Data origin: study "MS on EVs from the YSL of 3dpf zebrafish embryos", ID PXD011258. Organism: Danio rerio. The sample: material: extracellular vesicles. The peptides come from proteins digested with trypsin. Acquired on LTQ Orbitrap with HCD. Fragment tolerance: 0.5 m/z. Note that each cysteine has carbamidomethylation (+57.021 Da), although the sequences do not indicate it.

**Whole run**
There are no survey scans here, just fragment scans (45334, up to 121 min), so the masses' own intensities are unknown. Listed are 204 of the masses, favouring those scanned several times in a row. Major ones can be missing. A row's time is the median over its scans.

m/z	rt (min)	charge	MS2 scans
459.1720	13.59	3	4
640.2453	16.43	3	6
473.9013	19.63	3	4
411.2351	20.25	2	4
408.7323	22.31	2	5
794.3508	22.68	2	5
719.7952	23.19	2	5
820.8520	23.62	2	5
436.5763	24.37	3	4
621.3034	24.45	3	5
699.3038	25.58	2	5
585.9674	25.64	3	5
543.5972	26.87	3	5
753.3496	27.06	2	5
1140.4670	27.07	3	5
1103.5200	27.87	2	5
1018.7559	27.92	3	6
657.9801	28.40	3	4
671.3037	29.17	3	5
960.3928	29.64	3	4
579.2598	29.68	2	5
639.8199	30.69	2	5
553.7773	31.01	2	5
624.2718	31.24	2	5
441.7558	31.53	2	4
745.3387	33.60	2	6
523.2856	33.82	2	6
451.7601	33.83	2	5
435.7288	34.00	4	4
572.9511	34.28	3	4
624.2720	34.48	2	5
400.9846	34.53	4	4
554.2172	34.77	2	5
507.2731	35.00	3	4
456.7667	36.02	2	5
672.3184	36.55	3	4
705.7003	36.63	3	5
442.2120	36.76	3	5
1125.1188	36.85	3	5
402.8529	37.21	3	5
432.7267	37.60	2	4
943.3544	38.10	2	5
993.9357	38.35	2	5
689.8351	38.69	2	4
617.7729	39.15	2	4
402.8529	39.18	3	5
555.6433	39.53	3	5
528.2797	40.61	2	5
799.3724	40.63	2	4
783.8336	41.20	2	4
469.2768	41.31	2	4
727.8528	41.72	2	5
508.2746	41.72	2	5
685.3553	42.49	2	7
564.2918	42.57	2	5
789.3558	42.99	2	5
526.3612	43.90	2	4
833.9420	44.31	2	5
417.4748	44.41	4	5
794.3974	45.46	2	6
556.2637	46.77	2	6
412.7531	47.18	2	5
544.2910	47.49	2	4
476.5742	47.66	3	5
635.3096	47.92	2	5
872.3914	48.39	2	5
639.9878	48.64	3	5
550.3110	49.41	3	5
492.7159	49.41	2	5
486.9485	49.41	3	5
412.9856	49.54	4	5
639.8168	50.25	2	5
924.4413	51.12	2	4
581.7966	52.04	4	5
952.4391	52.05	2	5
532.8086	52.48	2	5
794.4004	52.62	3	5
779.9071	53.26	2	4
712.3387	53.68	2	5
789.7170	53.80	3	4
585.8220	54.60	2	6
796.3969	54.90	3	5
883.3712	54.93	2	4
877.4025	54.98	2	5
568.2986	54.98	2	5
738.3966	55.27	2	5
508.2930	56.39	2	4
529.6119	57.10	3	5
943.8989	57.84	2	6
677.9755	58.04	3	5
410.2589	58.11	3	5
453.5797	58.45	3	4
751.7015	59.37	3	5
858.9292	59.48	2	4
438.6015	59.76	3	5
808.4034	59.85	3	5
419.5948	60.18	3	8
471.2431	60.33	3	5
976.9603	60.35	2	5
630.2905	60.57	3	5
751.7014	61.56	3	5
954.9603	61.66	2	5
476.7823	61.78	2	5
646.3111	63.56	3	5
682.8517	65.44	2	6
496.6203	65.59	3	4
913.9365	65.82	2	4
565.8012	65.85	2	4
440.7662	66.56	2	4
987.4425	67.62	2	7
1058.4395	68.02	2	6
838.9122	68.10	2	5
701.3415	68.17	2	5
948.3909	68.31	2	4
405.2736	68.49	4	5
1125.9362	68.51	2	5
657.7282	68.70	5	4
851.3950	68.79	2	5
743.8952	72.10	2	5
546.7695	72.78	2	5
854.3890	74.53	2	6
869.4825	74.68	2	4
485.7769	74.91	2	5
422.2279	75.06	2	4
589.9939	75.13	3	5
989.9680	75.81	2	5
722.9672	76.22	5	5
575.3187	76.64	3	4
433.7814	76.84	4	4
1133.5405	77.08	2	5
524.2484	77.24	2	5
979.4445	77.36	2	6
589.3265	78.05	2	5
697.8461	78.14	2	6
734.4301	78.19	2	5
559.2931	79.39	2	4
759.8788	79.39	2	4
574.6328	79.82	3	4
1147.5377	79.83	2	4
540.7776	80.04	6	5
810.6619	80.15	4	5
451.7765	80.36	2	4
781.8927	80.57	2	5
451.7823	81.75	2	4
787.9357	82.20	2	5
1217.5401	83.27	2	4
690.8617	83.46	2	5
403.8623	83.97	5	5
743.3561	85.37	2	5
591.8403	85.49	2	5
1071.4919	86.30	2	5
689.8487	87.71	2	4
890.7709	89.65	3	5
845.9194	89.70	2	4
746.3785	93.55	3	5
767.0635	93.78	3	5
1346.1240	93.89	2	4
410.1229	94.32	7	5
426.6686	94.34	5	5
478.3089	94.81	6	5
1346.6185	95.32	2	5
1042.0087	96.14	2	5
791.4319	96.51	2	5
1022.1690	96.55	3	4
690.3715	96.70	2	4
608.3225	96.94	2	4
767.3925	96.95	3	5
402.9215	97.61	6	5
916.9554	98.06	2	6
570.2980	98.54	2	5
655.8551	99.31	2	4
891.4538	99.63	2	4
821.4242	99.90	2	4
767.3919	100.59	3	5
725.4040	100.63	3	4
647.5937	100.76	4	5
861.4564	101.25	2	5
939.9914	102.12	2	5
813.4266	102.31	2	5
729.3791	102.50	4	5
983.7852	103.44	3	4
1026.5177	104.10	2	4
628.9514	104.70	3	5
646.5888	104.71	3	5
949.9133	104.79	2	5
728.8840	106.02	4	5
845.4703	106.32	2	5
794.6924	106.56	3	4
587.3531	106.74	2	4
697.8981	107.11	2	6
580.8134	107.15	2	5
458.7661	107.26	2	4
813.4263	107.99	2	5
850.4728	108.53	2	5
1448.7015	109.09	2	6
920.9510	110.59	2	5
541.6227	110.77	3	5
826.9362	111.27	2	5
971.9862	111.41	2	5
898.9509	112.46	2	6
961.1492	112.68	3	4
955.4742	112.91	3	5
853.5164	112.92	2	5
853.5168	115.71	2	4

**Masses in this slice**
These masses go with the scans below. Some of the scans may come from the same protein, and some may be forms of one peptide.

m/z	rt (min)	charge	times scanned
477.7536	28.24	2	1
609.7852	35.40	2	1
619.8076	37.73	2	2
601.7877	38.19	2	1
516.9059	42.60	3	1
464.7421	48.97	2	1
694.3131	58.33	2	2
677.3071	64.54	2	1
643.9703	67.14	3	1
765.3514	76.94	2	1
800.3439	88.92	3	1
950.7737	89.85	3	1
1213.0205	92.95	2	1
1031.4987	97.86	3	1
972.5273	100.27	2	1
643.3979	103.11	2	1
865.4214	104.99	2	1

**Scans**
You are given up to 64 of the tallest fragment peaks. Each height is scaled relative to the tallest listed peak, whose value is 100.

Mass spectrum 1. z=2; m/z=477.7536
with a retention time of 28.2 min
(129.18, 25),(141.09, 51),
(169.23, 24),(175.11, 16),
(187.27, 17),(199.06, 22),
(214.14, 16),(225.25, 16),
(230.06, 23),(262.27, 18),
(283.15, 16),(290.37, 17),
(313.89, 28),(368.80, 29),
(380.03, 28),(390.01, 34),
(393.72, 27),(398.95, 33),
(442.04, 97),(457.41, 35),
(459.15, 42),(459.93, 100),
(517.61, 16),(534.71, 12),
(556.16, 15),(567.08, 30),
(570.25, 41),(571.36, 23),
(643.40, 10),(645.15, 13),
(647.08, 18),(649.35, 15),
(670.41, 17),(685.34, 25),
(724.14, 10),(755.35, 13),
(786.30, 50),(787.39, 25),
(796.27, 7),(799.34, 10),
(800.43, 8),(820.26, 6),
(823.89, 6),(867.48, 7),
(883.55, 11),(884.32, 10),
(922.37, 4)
Fragment matches: y1+ +R 175.11 | y4+ +NPA 457.41 | y5+ +L 570.25 | y6+ +D 685.34 | y7+ +T 786.30 | y7++ 393.72 | y8+ +P 883.55 | y8++ 442.04 | b2+ +AP 169.23 | a2+ 141.09 | y7+ isotope 787.39
Best match: APTDLNPAR
Match confidence: 99%

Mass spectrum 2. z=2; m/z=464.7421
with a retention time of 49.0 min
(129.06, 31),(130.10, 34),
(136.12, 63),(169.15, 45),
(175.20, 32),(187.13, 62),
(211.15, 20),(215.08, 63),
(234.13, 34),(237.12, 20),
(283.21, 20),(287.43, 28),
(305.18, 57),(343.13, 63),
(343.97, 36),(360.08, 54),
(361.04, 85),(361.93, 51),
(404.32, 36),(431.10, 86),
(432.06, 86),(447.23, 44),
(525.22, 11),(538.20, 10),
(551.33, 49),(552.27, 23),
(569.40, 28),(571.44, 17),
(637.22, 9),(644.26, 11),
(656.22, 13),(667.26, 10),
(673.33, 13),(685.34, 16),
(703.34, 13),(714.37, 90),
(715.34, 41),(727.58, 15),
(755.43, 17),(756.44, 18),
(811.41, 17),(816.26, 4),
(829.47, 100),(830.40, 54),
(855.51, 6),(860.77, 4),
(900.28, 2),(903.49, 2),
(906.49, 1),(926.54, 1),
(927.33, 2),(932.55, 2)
Fragment matches: y2+ +SK 234.13 | y3+ +A 305.18 | y4+ +V 404.32 | y5+ +F 551.33 | y6+ +Y 714.37 | y7+ +D 829.47 | b2+ +VD 215.08 | b4+ +YF 525.22 | y1-H2O+ 129.06 | y7-H2O+ 811.41 | b3-H2O+ 360.08 | a2+ 187.13 | imm(Y) 136.12 | y5+ isotope 552.27 | y6+ isotope 715.34 | y7+ isotope 830.40
Best match: VDYFVASK
Match confidence: 98%

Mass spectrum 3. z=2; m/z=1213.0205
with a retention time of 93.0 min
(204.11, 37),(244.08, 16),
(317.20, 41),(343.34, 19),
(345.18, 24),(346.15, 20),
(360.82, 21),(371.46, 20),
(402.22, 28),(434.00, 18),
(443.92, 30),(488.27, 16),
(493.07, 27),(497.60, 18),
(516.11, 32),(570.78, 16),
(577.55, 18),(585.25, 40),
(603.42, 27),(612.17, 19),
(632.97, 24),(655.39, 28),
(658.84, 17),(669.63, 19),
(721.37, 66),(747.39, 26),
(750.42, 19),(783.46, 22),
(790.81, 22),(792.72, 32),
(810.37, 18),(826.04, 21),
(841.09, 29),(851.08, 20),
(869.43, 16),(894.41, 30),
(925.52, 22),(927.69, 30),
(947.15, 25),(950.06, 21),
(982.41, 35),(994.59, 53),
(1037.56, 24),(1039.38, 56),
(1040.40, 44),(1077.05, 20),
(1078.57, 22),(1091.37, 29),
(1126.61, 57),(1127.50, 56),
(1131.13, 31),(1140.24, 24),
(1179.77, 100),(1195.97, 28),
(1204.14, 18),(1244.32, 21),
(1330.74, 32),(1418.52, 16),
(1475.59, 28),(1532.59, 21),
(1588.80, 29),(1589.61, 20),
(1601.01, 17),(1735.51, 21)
Fragment matches: y5+ 493.07 | y9+ 721.37 | y11+ +GF 925.52 | y12+ +G 982.41 | y13+ +G 1039.38 | y14+ +S 1126.61 | y16+ +GF 1330.74 | y20+ 1588.80 | b4+ 345.18 | b5+ +G 402.22 | b7+ +GG 516.11 | b8+ +S 603.42 | b11+ +SFG 894.41 | b8-H2O+ 585.25 | a4+ 317.20 | a7+ 488.27 | parent-H2O++ 1204.14 | y13+ isotope 1040.40 | y20+ isotope 1589.61
Best match: [+26.0157]-GGGFGGGSSFGGGSGFSGGGFGGGGFGGGR
Match confidence: 85%

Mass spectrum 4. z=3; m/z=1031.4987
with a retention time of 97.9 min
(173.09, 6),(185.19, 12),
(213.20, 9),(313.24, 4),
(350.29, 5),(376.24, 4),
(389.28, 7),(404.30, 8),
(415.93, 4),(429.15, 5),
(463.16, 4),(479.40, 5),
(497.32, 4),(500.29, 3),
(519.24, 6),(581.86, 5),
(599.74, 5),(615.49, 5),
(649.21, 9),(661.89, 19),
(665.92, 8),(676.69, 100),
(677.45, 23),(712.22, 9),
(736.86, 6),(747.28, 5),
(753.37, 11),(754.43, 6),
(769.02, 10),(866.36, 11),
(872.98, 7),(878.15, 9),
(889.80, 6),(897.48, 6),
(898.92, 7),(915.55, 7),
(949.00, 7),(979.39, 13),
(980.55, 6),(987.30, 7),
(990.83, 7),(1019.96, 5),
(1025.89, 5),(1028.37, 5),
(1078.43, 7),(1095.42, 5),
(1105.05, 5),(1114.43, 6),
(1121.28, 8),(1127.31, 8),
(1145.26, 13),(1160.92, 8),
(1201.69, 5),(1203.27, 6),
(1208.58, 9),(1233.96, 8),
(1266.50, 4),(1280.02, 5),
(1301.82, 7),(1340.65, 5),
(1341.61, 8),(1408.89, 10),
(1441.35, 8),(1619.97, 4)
Fragment matches: y3+ +NS[+27.9949]R 404.30 | y4+ +D 519.24 | y6+ +SM[+15.9949] 753.37 | y7+ +L 866.36 | y8+ +I 979.39 | y9+ +V 1078.43 | y12+ +DTN 1408.89 | y20++ 1145.26 | y21++ +I 1201.69 | y23++ +AE 1301.82 | b2+ +VL 213.20 | b3+ +Y 376.24 | y5-NH3+ 649.21 | a2+ 185.19 | y6+ isotope 754.43 | y8+ isotope 980.55
Best match: VLYDAEISQIHQSVTDTNVILSM[+15.9949]DNS[+27.9949]R
Match confidence: 85%

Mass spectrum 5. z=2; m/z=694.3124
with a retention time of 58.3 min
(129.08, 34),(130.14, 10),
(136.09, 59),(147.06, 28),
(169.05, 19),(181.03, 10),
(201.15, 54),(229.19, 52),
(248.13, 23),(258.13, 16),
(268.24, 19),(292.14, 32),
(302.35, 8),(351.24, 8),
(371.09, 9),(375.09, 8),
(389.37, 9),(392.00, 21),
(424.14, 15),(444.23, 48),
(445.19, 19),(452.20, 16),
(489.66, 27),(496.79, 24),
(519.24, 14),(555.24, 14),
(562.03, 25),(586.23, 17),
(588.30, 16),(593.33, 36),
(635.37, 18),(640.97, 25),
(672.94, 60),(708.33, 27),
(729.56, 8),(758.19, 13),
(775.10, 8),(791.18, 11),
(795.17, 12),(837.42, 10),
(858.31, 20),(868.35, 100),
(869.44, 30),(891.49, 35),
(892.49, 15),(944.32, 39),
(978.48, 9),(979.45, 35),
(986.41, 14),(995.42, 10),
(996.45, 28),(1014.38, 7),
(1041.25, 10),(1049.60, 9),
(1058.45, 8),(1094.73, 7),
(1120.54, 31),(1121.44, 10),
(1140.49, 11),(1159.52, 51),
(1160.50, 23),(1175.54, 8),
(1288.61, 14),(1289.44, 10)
Fragment matches: y1+ +K 147.06 | y3+ +LE 389.37 | y5+ +GF 593.33 | y6+ +D 708.33 | y7+ +C 868.35 | y8+ +Q 996.45 | y9+ +Y 1159.52 | y10+ +E 1288.61 | b2+ +VE 229.19 | b6+ 795.17 | y1-H2O+ 129.08 | y2-H2O+ 258.13 | y4-NH3+ 519.24 | y8-NH3+ 979.45 | a2+ 201.15 | imm(Y) 136.09 | y7+ isotope 869.44 | y9+ isotope 1160.50 | y10+ isotope 1289.44
Best match: VEYQCDGFLEK
Match confidence: 99%

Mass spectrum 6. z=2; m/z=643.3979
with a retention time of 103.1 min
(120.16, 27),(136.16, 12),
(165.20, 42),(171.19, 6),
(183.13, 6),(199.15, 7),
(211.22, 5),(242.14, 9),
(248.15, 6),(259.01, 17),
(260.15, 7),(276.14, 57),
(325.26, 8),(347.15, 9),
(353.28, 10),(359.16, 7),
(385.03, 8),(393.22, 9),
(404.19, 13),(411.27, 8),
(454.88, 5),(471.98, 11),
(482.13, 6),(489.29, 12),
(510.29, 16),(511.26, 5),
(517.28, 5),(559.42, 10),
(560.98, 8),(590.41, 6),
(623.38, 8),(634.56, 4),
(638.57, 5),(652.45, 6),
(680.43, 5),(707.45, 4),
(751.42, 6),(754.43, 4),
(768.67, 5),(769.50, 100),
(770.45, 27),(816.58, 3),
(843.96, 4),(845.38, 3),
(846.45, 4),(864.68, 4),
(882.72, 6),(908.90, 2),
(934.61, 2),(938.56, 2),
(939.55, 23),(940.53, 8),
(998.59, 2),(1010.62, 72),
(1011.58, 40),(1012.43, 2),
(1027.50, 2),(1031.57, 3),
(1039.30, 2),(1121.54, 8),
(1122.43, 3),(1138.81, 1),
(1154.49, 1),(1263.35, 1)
Fragment matches: y2+ +IK 260.15 | y3+ +V 359.16 | y5+ +TV 559.42 | y7+ +PI 769.50 | y8+ +I 882.72 | y9+ +G 939.55 | y10+ +A 1010.62 | b2+ +FQ 276.14 | b3+ +A 347.15 | b4+ +G 404.19 | b5+ +I 517.28 | y2-H2O+ 242.14 | y7-H2O+ 751.42 | y8-H2O+ 864.68 | y11-H2O++ 560.98 | b2-NH3+ 259.01 | a2+ 248.15 | a5+ 489.29 | a10+ 998.59 | b11-H2O+ or y11-NH3+ 1121.54 | parent-H2O++ 634.56 | y7+ isotope 770.45 | y9+ isotope 940.53 | y10+ isotope 1011.58
Best match: FQAGIPITVVIK
Match confidence: 99%

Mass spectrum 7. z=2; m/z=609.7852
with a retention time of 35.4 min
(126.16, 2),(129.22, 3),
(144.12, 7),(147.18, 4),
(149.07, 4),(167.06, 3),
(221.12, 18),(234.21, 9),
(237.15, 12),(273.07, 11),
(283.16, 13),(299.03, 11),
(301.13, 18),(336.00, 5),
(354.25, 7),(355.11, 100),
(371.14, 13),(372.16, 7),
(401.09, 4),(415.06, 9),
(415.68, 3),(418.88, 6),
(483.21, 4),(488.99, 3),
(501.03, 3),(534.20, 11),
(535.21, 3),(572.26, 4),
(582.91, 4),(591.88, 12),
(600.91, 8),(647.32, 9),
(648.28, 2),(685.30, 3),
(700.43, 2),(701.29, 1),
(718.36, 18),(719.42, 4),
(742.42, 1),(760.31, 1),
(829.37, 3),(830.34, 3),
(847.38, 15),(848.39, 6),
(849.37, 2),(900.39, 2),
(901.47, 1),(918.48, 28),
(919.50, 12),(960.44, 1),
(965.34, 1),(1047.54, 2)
Fragment matches: y1+ +K 147.18 | y2+ +S 234.21 | y3+ +H 371.14 | y4+ +Y 534.20 | y5+ +L 647.32 | y6+ +A 718.36 | y7+ +E 847.38 | y8+ +A 918.48 | y9+ +E 1047.54 | b2+ +[+42.0106]-EE 301.13 | b3+ +A 372.16 | b4+ +E 501.03 | b5+ +A 572.26 | b6+ +L 685.30 | b7+ +Y 848.39 | y1-H2O+ 129.22 | y6-H2O+ 700.43 | y7-H2O+ 829.37 | y8-H2O+ 900.39 | b2-H2O+ 283.16 | b3-NH3+ 355.11 | b4-H2O+ 483.21 | a1+ 144.12 | a2+ 273.07 | parent-H2O++ 600.91 | y4+ isotope 535.21 | y5+ isotope 648.28 | y6+ isotope 719.42 | b7+ isotope 849.37 | y8+ isotope 919.50
Best match: [+42.0106]-EEAEALYHSK
Match confidence: 85%

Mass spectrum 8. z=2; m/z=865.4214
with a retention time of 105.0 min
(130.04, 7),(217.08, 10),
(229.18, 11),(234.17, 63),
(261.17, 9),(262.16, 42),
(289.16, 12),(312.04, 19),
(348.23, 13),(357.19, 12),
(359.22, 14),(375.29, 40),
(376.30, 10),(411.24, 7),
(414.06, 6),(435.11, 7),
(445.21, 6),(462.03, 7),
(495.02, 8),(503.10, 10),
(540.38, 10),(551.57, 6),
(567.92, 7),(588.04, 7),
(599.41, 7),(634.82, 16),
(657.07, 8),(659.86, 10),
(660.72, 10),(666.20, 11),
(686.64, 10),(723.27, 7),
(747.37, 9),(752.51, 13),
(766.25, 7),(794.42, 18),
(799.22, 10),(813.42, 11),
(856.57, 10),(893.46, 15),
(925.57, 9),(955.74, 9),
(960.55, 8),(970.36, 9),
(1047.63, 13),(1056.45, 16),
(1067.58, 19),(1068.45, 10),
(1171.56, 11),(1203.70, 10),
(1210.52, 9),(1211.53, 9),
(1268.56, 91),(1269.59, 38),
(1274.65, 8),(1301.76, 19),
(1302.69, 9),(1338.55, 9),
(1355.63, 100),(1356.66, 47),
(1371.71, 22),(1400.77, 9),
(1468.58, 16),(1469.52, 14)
Fragment matches: y5+ 666.20 | y6+ +Q 794.42 | y7+ +V 893.46 | y8+ +Y 1056.45 | y9+ +D 1171.56 | y10+ +P 1268.56 | y10++ 634.82 | y11+ +S 1355.63 | y12+ +I 1468.58 | b2+ +NF 262.16 | b3+ +I 375.29 | b4+ +S 462.03 | y2-NH3+ 229.18 | y11-NH3+ 1338.55 | b3-H2O+ 357.19 | b4-NH3+ 445.21 | b10-NH3+ 1210.52 | a2+ 234.17 | parent-H2O++ 856.57 | b3+ isotope 376.30 | y10+ isotope 1269.59 | y11+ isotope 1356.66 | y12+ isotope 1469.52
Best match: NFISPDYVQYWAAR
Match confidence: 99%

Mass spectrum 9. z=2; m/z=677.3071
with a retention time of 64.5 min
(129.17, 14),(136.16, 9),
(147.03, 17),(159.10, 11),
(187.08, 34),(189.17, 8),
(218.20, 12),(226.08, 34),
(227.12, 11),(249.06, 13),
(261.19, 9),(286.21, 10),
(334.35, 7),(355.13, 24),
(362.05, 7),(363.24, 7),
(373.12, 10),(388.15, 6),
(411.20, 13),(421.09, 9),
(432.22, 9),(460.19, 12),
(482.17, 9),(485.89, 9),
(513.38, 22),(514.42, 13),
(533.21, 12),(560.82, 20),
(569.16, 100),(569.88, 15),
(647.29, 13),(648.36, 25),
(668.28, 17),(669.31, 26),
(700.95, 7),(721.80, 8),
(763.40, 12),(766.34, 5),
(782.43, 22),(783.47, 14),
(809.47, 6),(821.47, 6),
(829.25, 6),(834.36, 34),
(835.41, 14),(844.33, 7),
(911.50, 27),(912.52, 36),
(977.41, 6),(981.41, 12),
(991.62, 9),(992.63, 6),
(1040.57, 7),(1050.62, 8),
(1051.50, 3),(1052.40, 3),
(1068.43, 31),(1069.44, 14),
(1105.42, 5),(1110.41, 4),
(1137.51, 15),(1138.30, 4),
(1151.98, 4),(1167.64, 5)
Fragment matches: y1+ +K 147.03 | y2+ +N 261.19 | y4+ +GN 432.22 | y5+ +T 533.21 | y6+ +D 648.36 | y7+ +W 834.36 | y8+ +F 981.41 | y9+ +S 1068.43 | y10+ +V 1167.64 | b2+ +GE 187.08 | b3+ +V 286.21 | b4+ +S 373.12 | b7+ +FWD 821.47 | y1-H2O+ 129.17 | b4-H2O+ 355.13 | parent-H2O++ 668.28 | y7+ isotope 835.41 | y9+ isotope 1069.44
Best match: GEVSFWDTGNNK
Match confidence: 99%

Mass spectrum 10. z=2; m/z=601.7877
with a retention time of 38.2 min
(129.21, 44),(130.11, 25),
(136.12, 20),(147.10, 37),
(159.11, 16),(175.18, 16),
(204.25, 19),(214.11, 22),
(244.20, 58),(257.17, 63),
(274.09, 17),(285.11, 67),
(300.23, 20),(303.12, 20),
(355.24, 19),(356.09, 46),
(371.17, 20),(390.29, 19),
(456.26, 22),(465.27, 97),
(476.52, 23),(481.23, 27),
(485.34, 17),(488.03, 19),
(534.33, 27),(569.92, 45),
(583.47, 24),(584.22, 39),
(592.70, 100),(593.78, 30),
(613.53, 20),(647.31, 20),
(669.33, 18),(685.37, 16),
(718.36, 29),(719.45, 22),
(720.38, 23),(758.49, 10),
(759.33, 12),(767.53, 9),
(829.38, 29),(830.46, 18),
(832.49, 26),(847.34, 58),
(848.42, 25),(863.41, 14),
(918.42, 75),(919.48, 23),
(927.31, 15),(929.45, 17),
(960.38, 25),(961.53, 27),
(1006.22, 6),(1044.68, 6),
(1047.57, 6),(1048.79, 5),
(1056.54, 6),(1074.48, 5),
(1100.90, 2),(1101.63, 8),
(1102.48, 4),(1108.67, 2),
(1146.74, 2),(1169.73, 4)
Relative to scan 7, this peptide measures about 16.00 Da lighter. The peaks in common include scan 7's y1+, y3+, y4+, y5+, y6+, y7+, y8+ and y9+. Shifted by that mass: scan 7's b2+ to 285.11, b3+ to 356.09, b6+ to 669.33, b7+ to 832.49.
Fragment matches: y1+ +K 147.10 | y3+ +HS 371.17 | y4+ +Y 534.33 | y5+ +L 647.31 | y6+ +A 718.36 | y7+ +E 847.34 | y8+ +A 918.42 | y9+ +E 1047.57 | b2+ +[+26.0157]-EE 285.11 | b3+ +A 356.09 | b6+ +EAL 669.33 | b7+ +Y 832.49 | b9+ +HS 1056.54 | y7-H2O+ 829.38 | a2+ 257.17 | b8++ or b4+ 485.34 | parent-H2O++ 592.70 | imm(Y) 136.12 | y7-H2O+ isotope 830.46 | y7+ isotope 848.42 | y8+ isotope 919.48
Best match: [+26.0157]-EEAEALYHSK
Match confidence: 90%

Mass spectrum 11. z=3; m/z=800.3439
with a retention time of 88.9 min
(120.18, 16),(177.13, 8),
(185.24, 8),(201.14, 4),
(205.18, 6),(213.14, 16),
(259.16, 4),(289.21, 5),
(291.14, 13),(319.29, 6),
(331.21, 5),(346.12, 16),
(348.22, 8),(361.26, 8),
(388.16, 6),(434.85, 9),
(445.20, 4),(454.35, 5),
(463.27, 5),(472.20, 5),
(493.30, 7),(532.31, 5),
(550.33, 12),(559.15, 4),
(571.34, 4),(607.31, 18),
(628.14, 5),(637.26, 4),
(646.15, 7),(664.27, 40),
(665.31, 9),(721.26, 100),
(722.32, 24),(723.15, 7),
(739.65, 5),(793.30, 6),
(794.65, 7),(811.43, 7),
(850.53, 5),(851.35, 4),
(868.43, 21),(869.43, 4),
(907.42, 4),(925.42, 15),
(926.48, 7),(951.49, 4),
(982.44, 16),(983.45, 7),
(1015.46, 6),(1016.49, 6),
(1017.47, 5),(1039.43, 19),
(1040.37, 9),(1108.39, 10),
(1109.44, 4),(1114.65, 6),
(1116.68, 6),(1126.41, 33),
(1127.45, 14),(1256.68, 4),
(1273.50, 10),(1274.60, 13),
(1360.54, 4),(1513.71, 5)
Relative to scan 3, the neutral mass is about 26.02 Da lighter. The peaks in common include scan 3's y5+, y9+ and y13+.
Fragment matches: y3+ +GGR 289.21 | y4+ +G 346.12 | y5+ +F 493.30 | y6+ +G 550.33 | y7+ +G 607.31 | y9+ +GG 721.26 | y9++ 361.26 | y13+ 1039.43 | y27++ 1114.65 | b10+ 811.43 | b17+ 1360.54 | y6-H2O+ 532.31 | b7-H2O+ 472.20 | b8-H2O+ 559.15 | b10-H2O+ 793.30 | a4+ 291.14 | y10++ or b11++ 434.85 | y8+ or b9+ 664.27 | y11+ or b12+ 925.42 | y12+ or b13+ 982.44 | b15-H2O+ or y14-H2O+ 1108.39 | y14+ or b15+ 1126.41 | b16+ or y15+ 1273.50 | imm(F) 120.18 | y9+ isotope 722.32 | y13+ isotope 1040.37
Best match: GGGFGGGSSFGGGSGFSGGGFGGGGFGGGR
Match confidence: 99%

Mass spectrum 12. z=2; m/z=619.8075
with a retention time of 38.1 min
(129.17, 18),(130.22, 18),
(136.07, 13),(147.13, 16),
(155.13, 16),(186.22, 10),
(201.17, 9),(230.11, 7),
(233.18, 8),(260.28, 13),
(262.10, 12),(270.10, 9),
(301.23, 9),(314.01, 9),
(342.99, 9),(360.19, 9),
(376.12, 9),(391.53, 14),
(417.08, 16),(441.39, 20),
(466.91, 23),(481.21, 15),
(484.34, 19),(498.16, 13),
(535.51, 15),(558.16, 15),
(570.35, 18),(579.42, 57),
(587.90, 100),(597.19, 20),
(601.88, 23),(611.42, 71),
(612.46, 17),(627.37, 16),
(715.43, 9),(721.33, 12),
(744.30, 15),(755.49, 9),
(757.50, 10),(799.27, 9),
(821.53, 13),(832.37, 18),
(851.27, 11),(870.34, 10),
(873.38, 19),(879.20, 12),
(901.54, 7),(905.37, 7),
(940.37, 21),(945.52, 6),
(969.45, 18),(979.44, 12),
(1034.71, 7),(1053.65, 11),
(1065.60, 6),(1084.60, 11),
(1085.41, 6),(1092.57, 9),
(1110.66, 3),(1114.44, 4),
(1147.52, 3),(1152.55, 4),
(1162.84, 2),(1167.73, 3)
Fragment matches: y1+ +K 147.13 | y2+ +I 260.28 | y4+ +YM[+15.9949] 570.35 | y6+ +NA 755.49 | y7+ +D 870.34 | y8+ +V 969.45 | y9+ +D 1084.60 | b1+ +[+26.0157]-K 155.13 | b2+ +D 270.10 | b4+ +VD 484.34 | b7+ +NAY 832.37 | b8+ +M[+15.9949] 979.44 | b9+ +I 1092.57 | y1-H2O+ 129.17 | imm(Y) 136.07 | y9+ isotope 1085.41
Best match: [+26.0157]-KDVDNAYM[+15.9949]IK
Match confidence: 90%

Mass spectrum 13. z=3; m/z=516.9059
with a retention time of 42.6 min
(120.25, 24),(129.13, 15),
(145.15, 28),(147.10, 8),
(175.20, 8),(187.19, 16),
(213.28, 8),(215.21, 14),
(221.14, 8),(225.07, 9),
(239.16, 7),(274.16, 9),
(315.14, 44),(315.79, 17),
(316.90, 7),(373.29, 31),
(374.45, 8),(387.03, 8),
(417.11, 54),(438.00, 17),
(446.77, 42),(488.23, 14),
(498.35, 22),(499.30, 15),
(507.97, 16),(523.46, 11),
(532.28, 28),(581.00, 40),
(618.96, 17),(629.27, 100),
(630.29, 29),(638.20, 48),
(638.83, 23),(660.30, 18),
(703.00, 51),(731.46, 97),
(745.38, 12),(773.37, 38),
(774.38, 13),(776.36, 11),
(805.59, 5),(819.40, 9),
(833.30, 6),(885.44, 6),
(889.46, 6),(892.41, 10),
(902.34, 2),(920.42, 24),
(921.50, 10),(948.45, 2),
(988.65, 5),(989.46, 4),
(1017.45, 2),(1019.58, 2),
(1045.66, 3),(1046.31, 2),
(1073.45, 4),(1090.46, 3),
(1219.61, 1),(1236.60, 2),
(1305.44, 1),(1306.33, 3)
Fragment matches: y1+ +R 175.20 | y3+ +QN 417.11 | y4+ +D 532.28 | y5+ +P 629.27 | y5++ 315.14 | y6+ +F 776.36 | y7+ +L 889.46 | y8+ +R 1045.66 | y8++ 523.46 | y9++ +D 581.00 | y10++ +D 638.20 | y11++ +E 703.00 | y12++ +G 731.46 | y12+++ 488.23 | b3+ +SGE 274.16 | b6+ +DDR 660.30 | b7+ +L 773.37 | b8+ +F 920.42 | b9+ +P 1017.45 | b8-H2O+ 902.34 | b2+ or y2++ 145.15 | imm(F) 120.25 | y5+ isotope 630.29 | b7+ isotope 774.38 | b8+ isotope 921.50
Best match: SGEDDRLFPDQNR
Match confidence: 99%

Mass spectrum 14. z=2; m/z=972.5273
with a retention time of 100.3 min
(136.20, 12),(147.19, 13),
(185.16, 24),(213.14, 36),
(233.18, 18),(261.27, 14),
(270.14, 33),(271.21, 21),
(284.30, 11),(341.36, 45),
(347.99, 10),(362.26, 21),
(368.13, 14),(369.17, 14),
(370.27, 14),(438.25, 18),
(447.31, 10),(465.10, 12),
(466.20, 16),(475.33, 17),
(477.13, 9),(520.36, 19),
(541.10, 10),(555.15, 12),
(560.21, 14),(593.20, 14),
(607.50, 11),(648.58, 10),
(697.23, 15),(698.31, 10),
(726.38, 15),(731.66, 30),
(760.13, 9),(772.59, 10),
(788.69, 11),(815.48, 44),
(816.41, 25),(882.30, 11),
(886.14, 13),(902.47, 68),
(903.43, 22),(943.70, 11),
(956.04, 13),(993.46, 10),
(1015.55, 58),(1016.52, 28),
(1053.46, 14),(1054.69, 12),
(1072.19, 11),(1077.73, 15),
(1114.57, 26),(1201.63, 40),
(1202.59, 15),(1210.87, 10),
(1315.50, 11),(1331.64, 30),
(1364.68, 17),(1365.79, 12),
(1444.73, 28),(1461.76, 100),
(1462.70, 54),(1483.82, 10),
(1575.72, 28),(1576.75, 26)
Fragment matches: y1+ +K 147.19 | y2+ +N 261.27 | y3+ +T 362.26 | y4+ +I 475.33 | y7+ +PQD 815.48 | y8+ +S 902.47 | y9+ +L 1015.55 | y10+ +V 1114.57 | y11+ +S 1201.63 | y12+ +Y 1364.68 | y13+ +P 1461.76 | y13++ 731.66 | y14+ +N 1575.72 | b2+ +LV 213.14 | b3+ +G 270.14 | b4+ +V 369.17 | y13-NH3+ 1444.73 | b5-NH3+ 466.20 | b7-NH3+ 726.38 | a2+ 185.16 | imm(Y) 136.20 | y7+ isotope 816.41 | y8+ isotope 903.43 | y9+ isotope 1016.52 | y11+ isotope 1202.59 | y12+ isotope 1365.79 | y13+ isotope 1462.70 | y14+ isotope 1576.75
Best match: LVGVNPYSVLSPQDITNK
Match confidence: 99%

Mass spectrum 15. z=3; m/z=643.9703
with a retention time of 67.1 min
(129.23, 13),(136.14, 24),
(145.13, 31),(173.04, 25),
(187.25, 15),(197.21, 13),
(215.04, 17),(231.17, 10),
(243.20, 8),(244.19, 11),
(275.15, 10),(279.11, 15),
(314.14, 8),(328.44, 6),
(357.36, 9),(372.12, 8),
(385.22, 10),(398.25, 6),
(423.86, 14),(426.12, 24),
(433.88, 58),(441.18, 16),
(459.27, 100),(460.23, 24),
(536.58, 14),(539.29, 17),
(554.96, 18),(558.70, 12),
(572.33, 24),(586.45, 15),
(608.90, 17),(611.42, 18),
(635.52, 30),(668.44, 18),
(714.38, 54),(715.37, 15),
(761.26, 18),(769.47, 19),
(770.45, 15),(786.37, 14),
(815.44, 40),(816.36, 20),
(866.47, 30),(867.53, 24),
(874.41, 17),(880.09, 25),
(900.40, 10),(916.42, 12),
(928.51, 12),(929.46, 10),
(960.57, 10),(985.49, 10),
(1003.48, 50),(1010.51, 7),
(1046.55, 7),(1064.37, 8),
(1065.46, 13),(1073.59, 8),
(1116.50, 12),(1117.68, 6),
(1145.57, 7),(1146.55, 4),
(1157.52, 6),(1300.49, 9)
Fragment matches: y2++ +NR 145.13 | y3+ +H 426.12 | y4+ +I 539.29 | y5+ +E 668.44 | y6+ +T 769.47 | y7+ +P 866.47 | y7++ 433.88 | y11+ 1300.49 | b2+ +VP 197.21 | b4+ +MG 385.22 | b8+ 786.37 | b10+ +YD 1064.37 | b10-H2O+ 1046.55 | imm(Y) 136.14
Best match: VPMGNMGVYDPTEIHNR
Match confidence: 99%

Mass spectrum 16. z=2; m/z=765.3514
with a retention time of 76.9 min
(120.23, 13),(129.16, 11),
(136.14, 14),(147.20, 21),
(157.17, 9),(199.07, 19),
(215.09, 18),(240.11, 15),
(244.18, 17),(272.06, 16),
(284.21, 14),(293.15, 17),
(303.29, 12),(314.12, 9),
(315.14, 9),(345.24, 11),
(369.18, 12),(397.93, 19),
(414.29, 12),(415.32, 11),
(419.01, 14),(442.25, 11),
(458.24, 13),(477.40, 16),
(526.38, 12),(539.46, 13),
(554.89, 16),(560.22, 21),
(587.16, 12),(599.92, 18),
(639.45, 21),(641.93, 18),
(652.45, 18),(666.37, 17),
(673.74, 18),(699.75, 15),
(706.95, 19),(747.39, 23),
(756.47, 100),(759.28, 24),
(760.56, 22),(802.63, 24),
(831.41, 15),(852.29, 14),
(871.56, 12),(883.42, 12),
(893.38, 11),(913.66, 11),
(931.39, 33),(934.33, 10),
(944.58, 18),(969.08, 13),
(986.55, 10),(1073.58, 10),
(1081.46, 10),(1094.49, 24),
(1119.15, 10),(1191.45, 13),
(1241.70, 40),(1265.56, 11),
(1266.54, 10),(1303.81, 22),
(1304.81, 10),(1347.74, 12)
Fragment matches: y1+ +K 147.20 | y3+ +GV 303.29 | y5+ +EQ 560.22 | y7+ +EL 802.63 | y8+ +E 931.39 | y9+ +Y 1094.49 | y10+ +F 1241.70 | y1-H2O+ 129.16 | y4-NH3+ 414.29 | b2-NH3+ 272.06 | b8-H2O+ 1081.46 | parent-H2O++ 756.47 | imm(F) 120.23 | imm(Y) 136.14
Best match: QCFYEELEQGVK
Match confidence: 99%

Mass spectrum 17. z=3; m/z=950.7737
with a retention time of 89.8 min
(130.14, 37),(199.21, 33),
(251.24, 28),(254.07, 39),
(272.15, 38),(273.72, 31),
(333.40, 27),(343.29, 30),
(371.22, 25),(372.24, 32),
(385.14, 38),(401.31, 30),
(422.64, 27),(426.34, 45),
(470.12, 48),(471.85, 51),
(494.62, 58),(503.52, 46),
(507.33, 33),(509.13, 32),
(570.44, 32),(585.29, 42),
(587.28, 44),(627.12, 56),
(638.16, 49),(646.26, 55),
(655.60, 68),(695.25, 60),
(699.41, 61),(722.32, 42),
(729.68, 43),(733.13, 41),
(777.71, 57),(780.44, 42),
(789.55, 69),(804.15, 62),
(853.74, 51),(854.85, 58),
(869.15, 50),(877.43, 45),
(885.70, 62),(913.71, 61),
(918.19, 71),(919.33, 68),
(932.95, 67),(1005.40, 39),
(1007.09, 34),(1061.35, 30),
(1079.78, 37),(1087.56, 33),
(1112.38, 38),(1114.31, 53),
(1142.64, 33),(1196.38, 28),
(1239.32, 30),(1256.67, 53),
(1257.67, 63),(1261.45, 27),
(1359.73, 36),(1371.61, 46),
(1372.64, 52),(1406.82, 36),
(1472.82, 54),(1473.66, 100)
Fragment matches: y2+ +PR 272.15 | y3+ +A 343.29 | y6+ +VAG 570.44 | y7+ +Y 733.13 | y10+ +SEY 1112.38 | y12+ +GS 1256.67 | y13+ +D 1371.61 | b3+ +SHC 385.14 | b5+ +SL 585.29 | b8+ +LGY 918.19 | b9+ +S 1005.40 | b17++ 869.15 | y2-H2O+ 254.07 | b12-NH3+ 1261.45
Best match: SHCSLLGYSVSSVTDGSSEYYVAGAPR with an M+1 precursor
Match confidence: 99%

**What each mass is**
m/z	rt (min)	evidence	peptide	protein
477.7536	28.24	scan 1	APTDLNPAR	polr2a
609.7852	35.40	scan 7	[+42.0106]-EEAEALYHSK	KRT2 of Homo sapiens (or a close relative), a contaminant
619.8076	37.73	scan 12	[+26.0157]-KDVDNAYM[+15.9949]IK	KRT2 of Homo sapiens (or a close relative), a contaminant
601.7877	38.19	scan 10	[+26.0157]-EEAEALYHSK	KRT2 of Homo sapiens (or a close relative), a contaminant
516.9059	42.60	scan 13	SGEDDRLFPDQNR	tmed3
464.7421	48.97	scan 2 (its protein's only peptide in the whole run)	VDYFVASK	sec62 (rests on one peptide)
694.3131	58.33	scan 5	VEYQCDGFLEK	myo5aa
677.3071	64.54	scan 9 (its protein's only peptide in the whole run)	GEVSFWDTGNNK	trim35-28 (rests on one peptide)
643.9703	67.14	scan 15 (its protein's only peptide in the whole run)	VPMGNMGVYDPTEIHNR	cnih4 (rests on one peptide)
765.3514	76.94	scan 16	QCFYEELEQGVK	tmed3
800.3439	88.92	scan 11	GGGFGGGSSFGGGSGFSGGGFGGGGFGGGR	KRT2 of Homo sapiens (or a close relative), a contaminant
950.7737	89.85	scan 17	SHCSLLGYSVSSVTDGSSEYYVAGAPR with an M+1 precursor	itga2.2
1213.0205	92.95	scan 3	[+26.0157]-GGGFGGGSSFGGGSGFSGGGFGGGGFGGGR	KRT2 of Homo sapiens (or a close relative), a contaminant
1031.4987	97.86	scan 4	VLYDAEISQIHQSVTDTNVILSM[+15.9949]DNS[+27.9949]R	KRT2 of Homo sapiens (or a close relative), a contaminant
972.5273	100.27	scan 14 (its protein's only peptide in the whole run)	LVGVNPYSVLSPQDITNK	actn3b (rests on one peptide)
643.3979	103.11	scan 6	FQAGIPITVVIK	si:dkey-251i10.2
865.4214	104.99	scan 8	NFISPDYVQYWAAR	gde1

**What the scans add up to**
- Scans 3, 4, 7, 10, 11 and 12: 4 peptides of Keratin, type II cytoskeletal 2 epidermal (KRT2, P35908, Homo sapiens), a common contaminant. These scans cover residues 93-122, 287-296, 315-341 and 365-374 of its 639 residues.
- Scans 13 and 16: 2 peptides of Transmembrane emp24 domain-containing protein 3 precursor (tmed3, B3DKM3). These scans cover residues 30-41 and 111-123 of its 206 residues.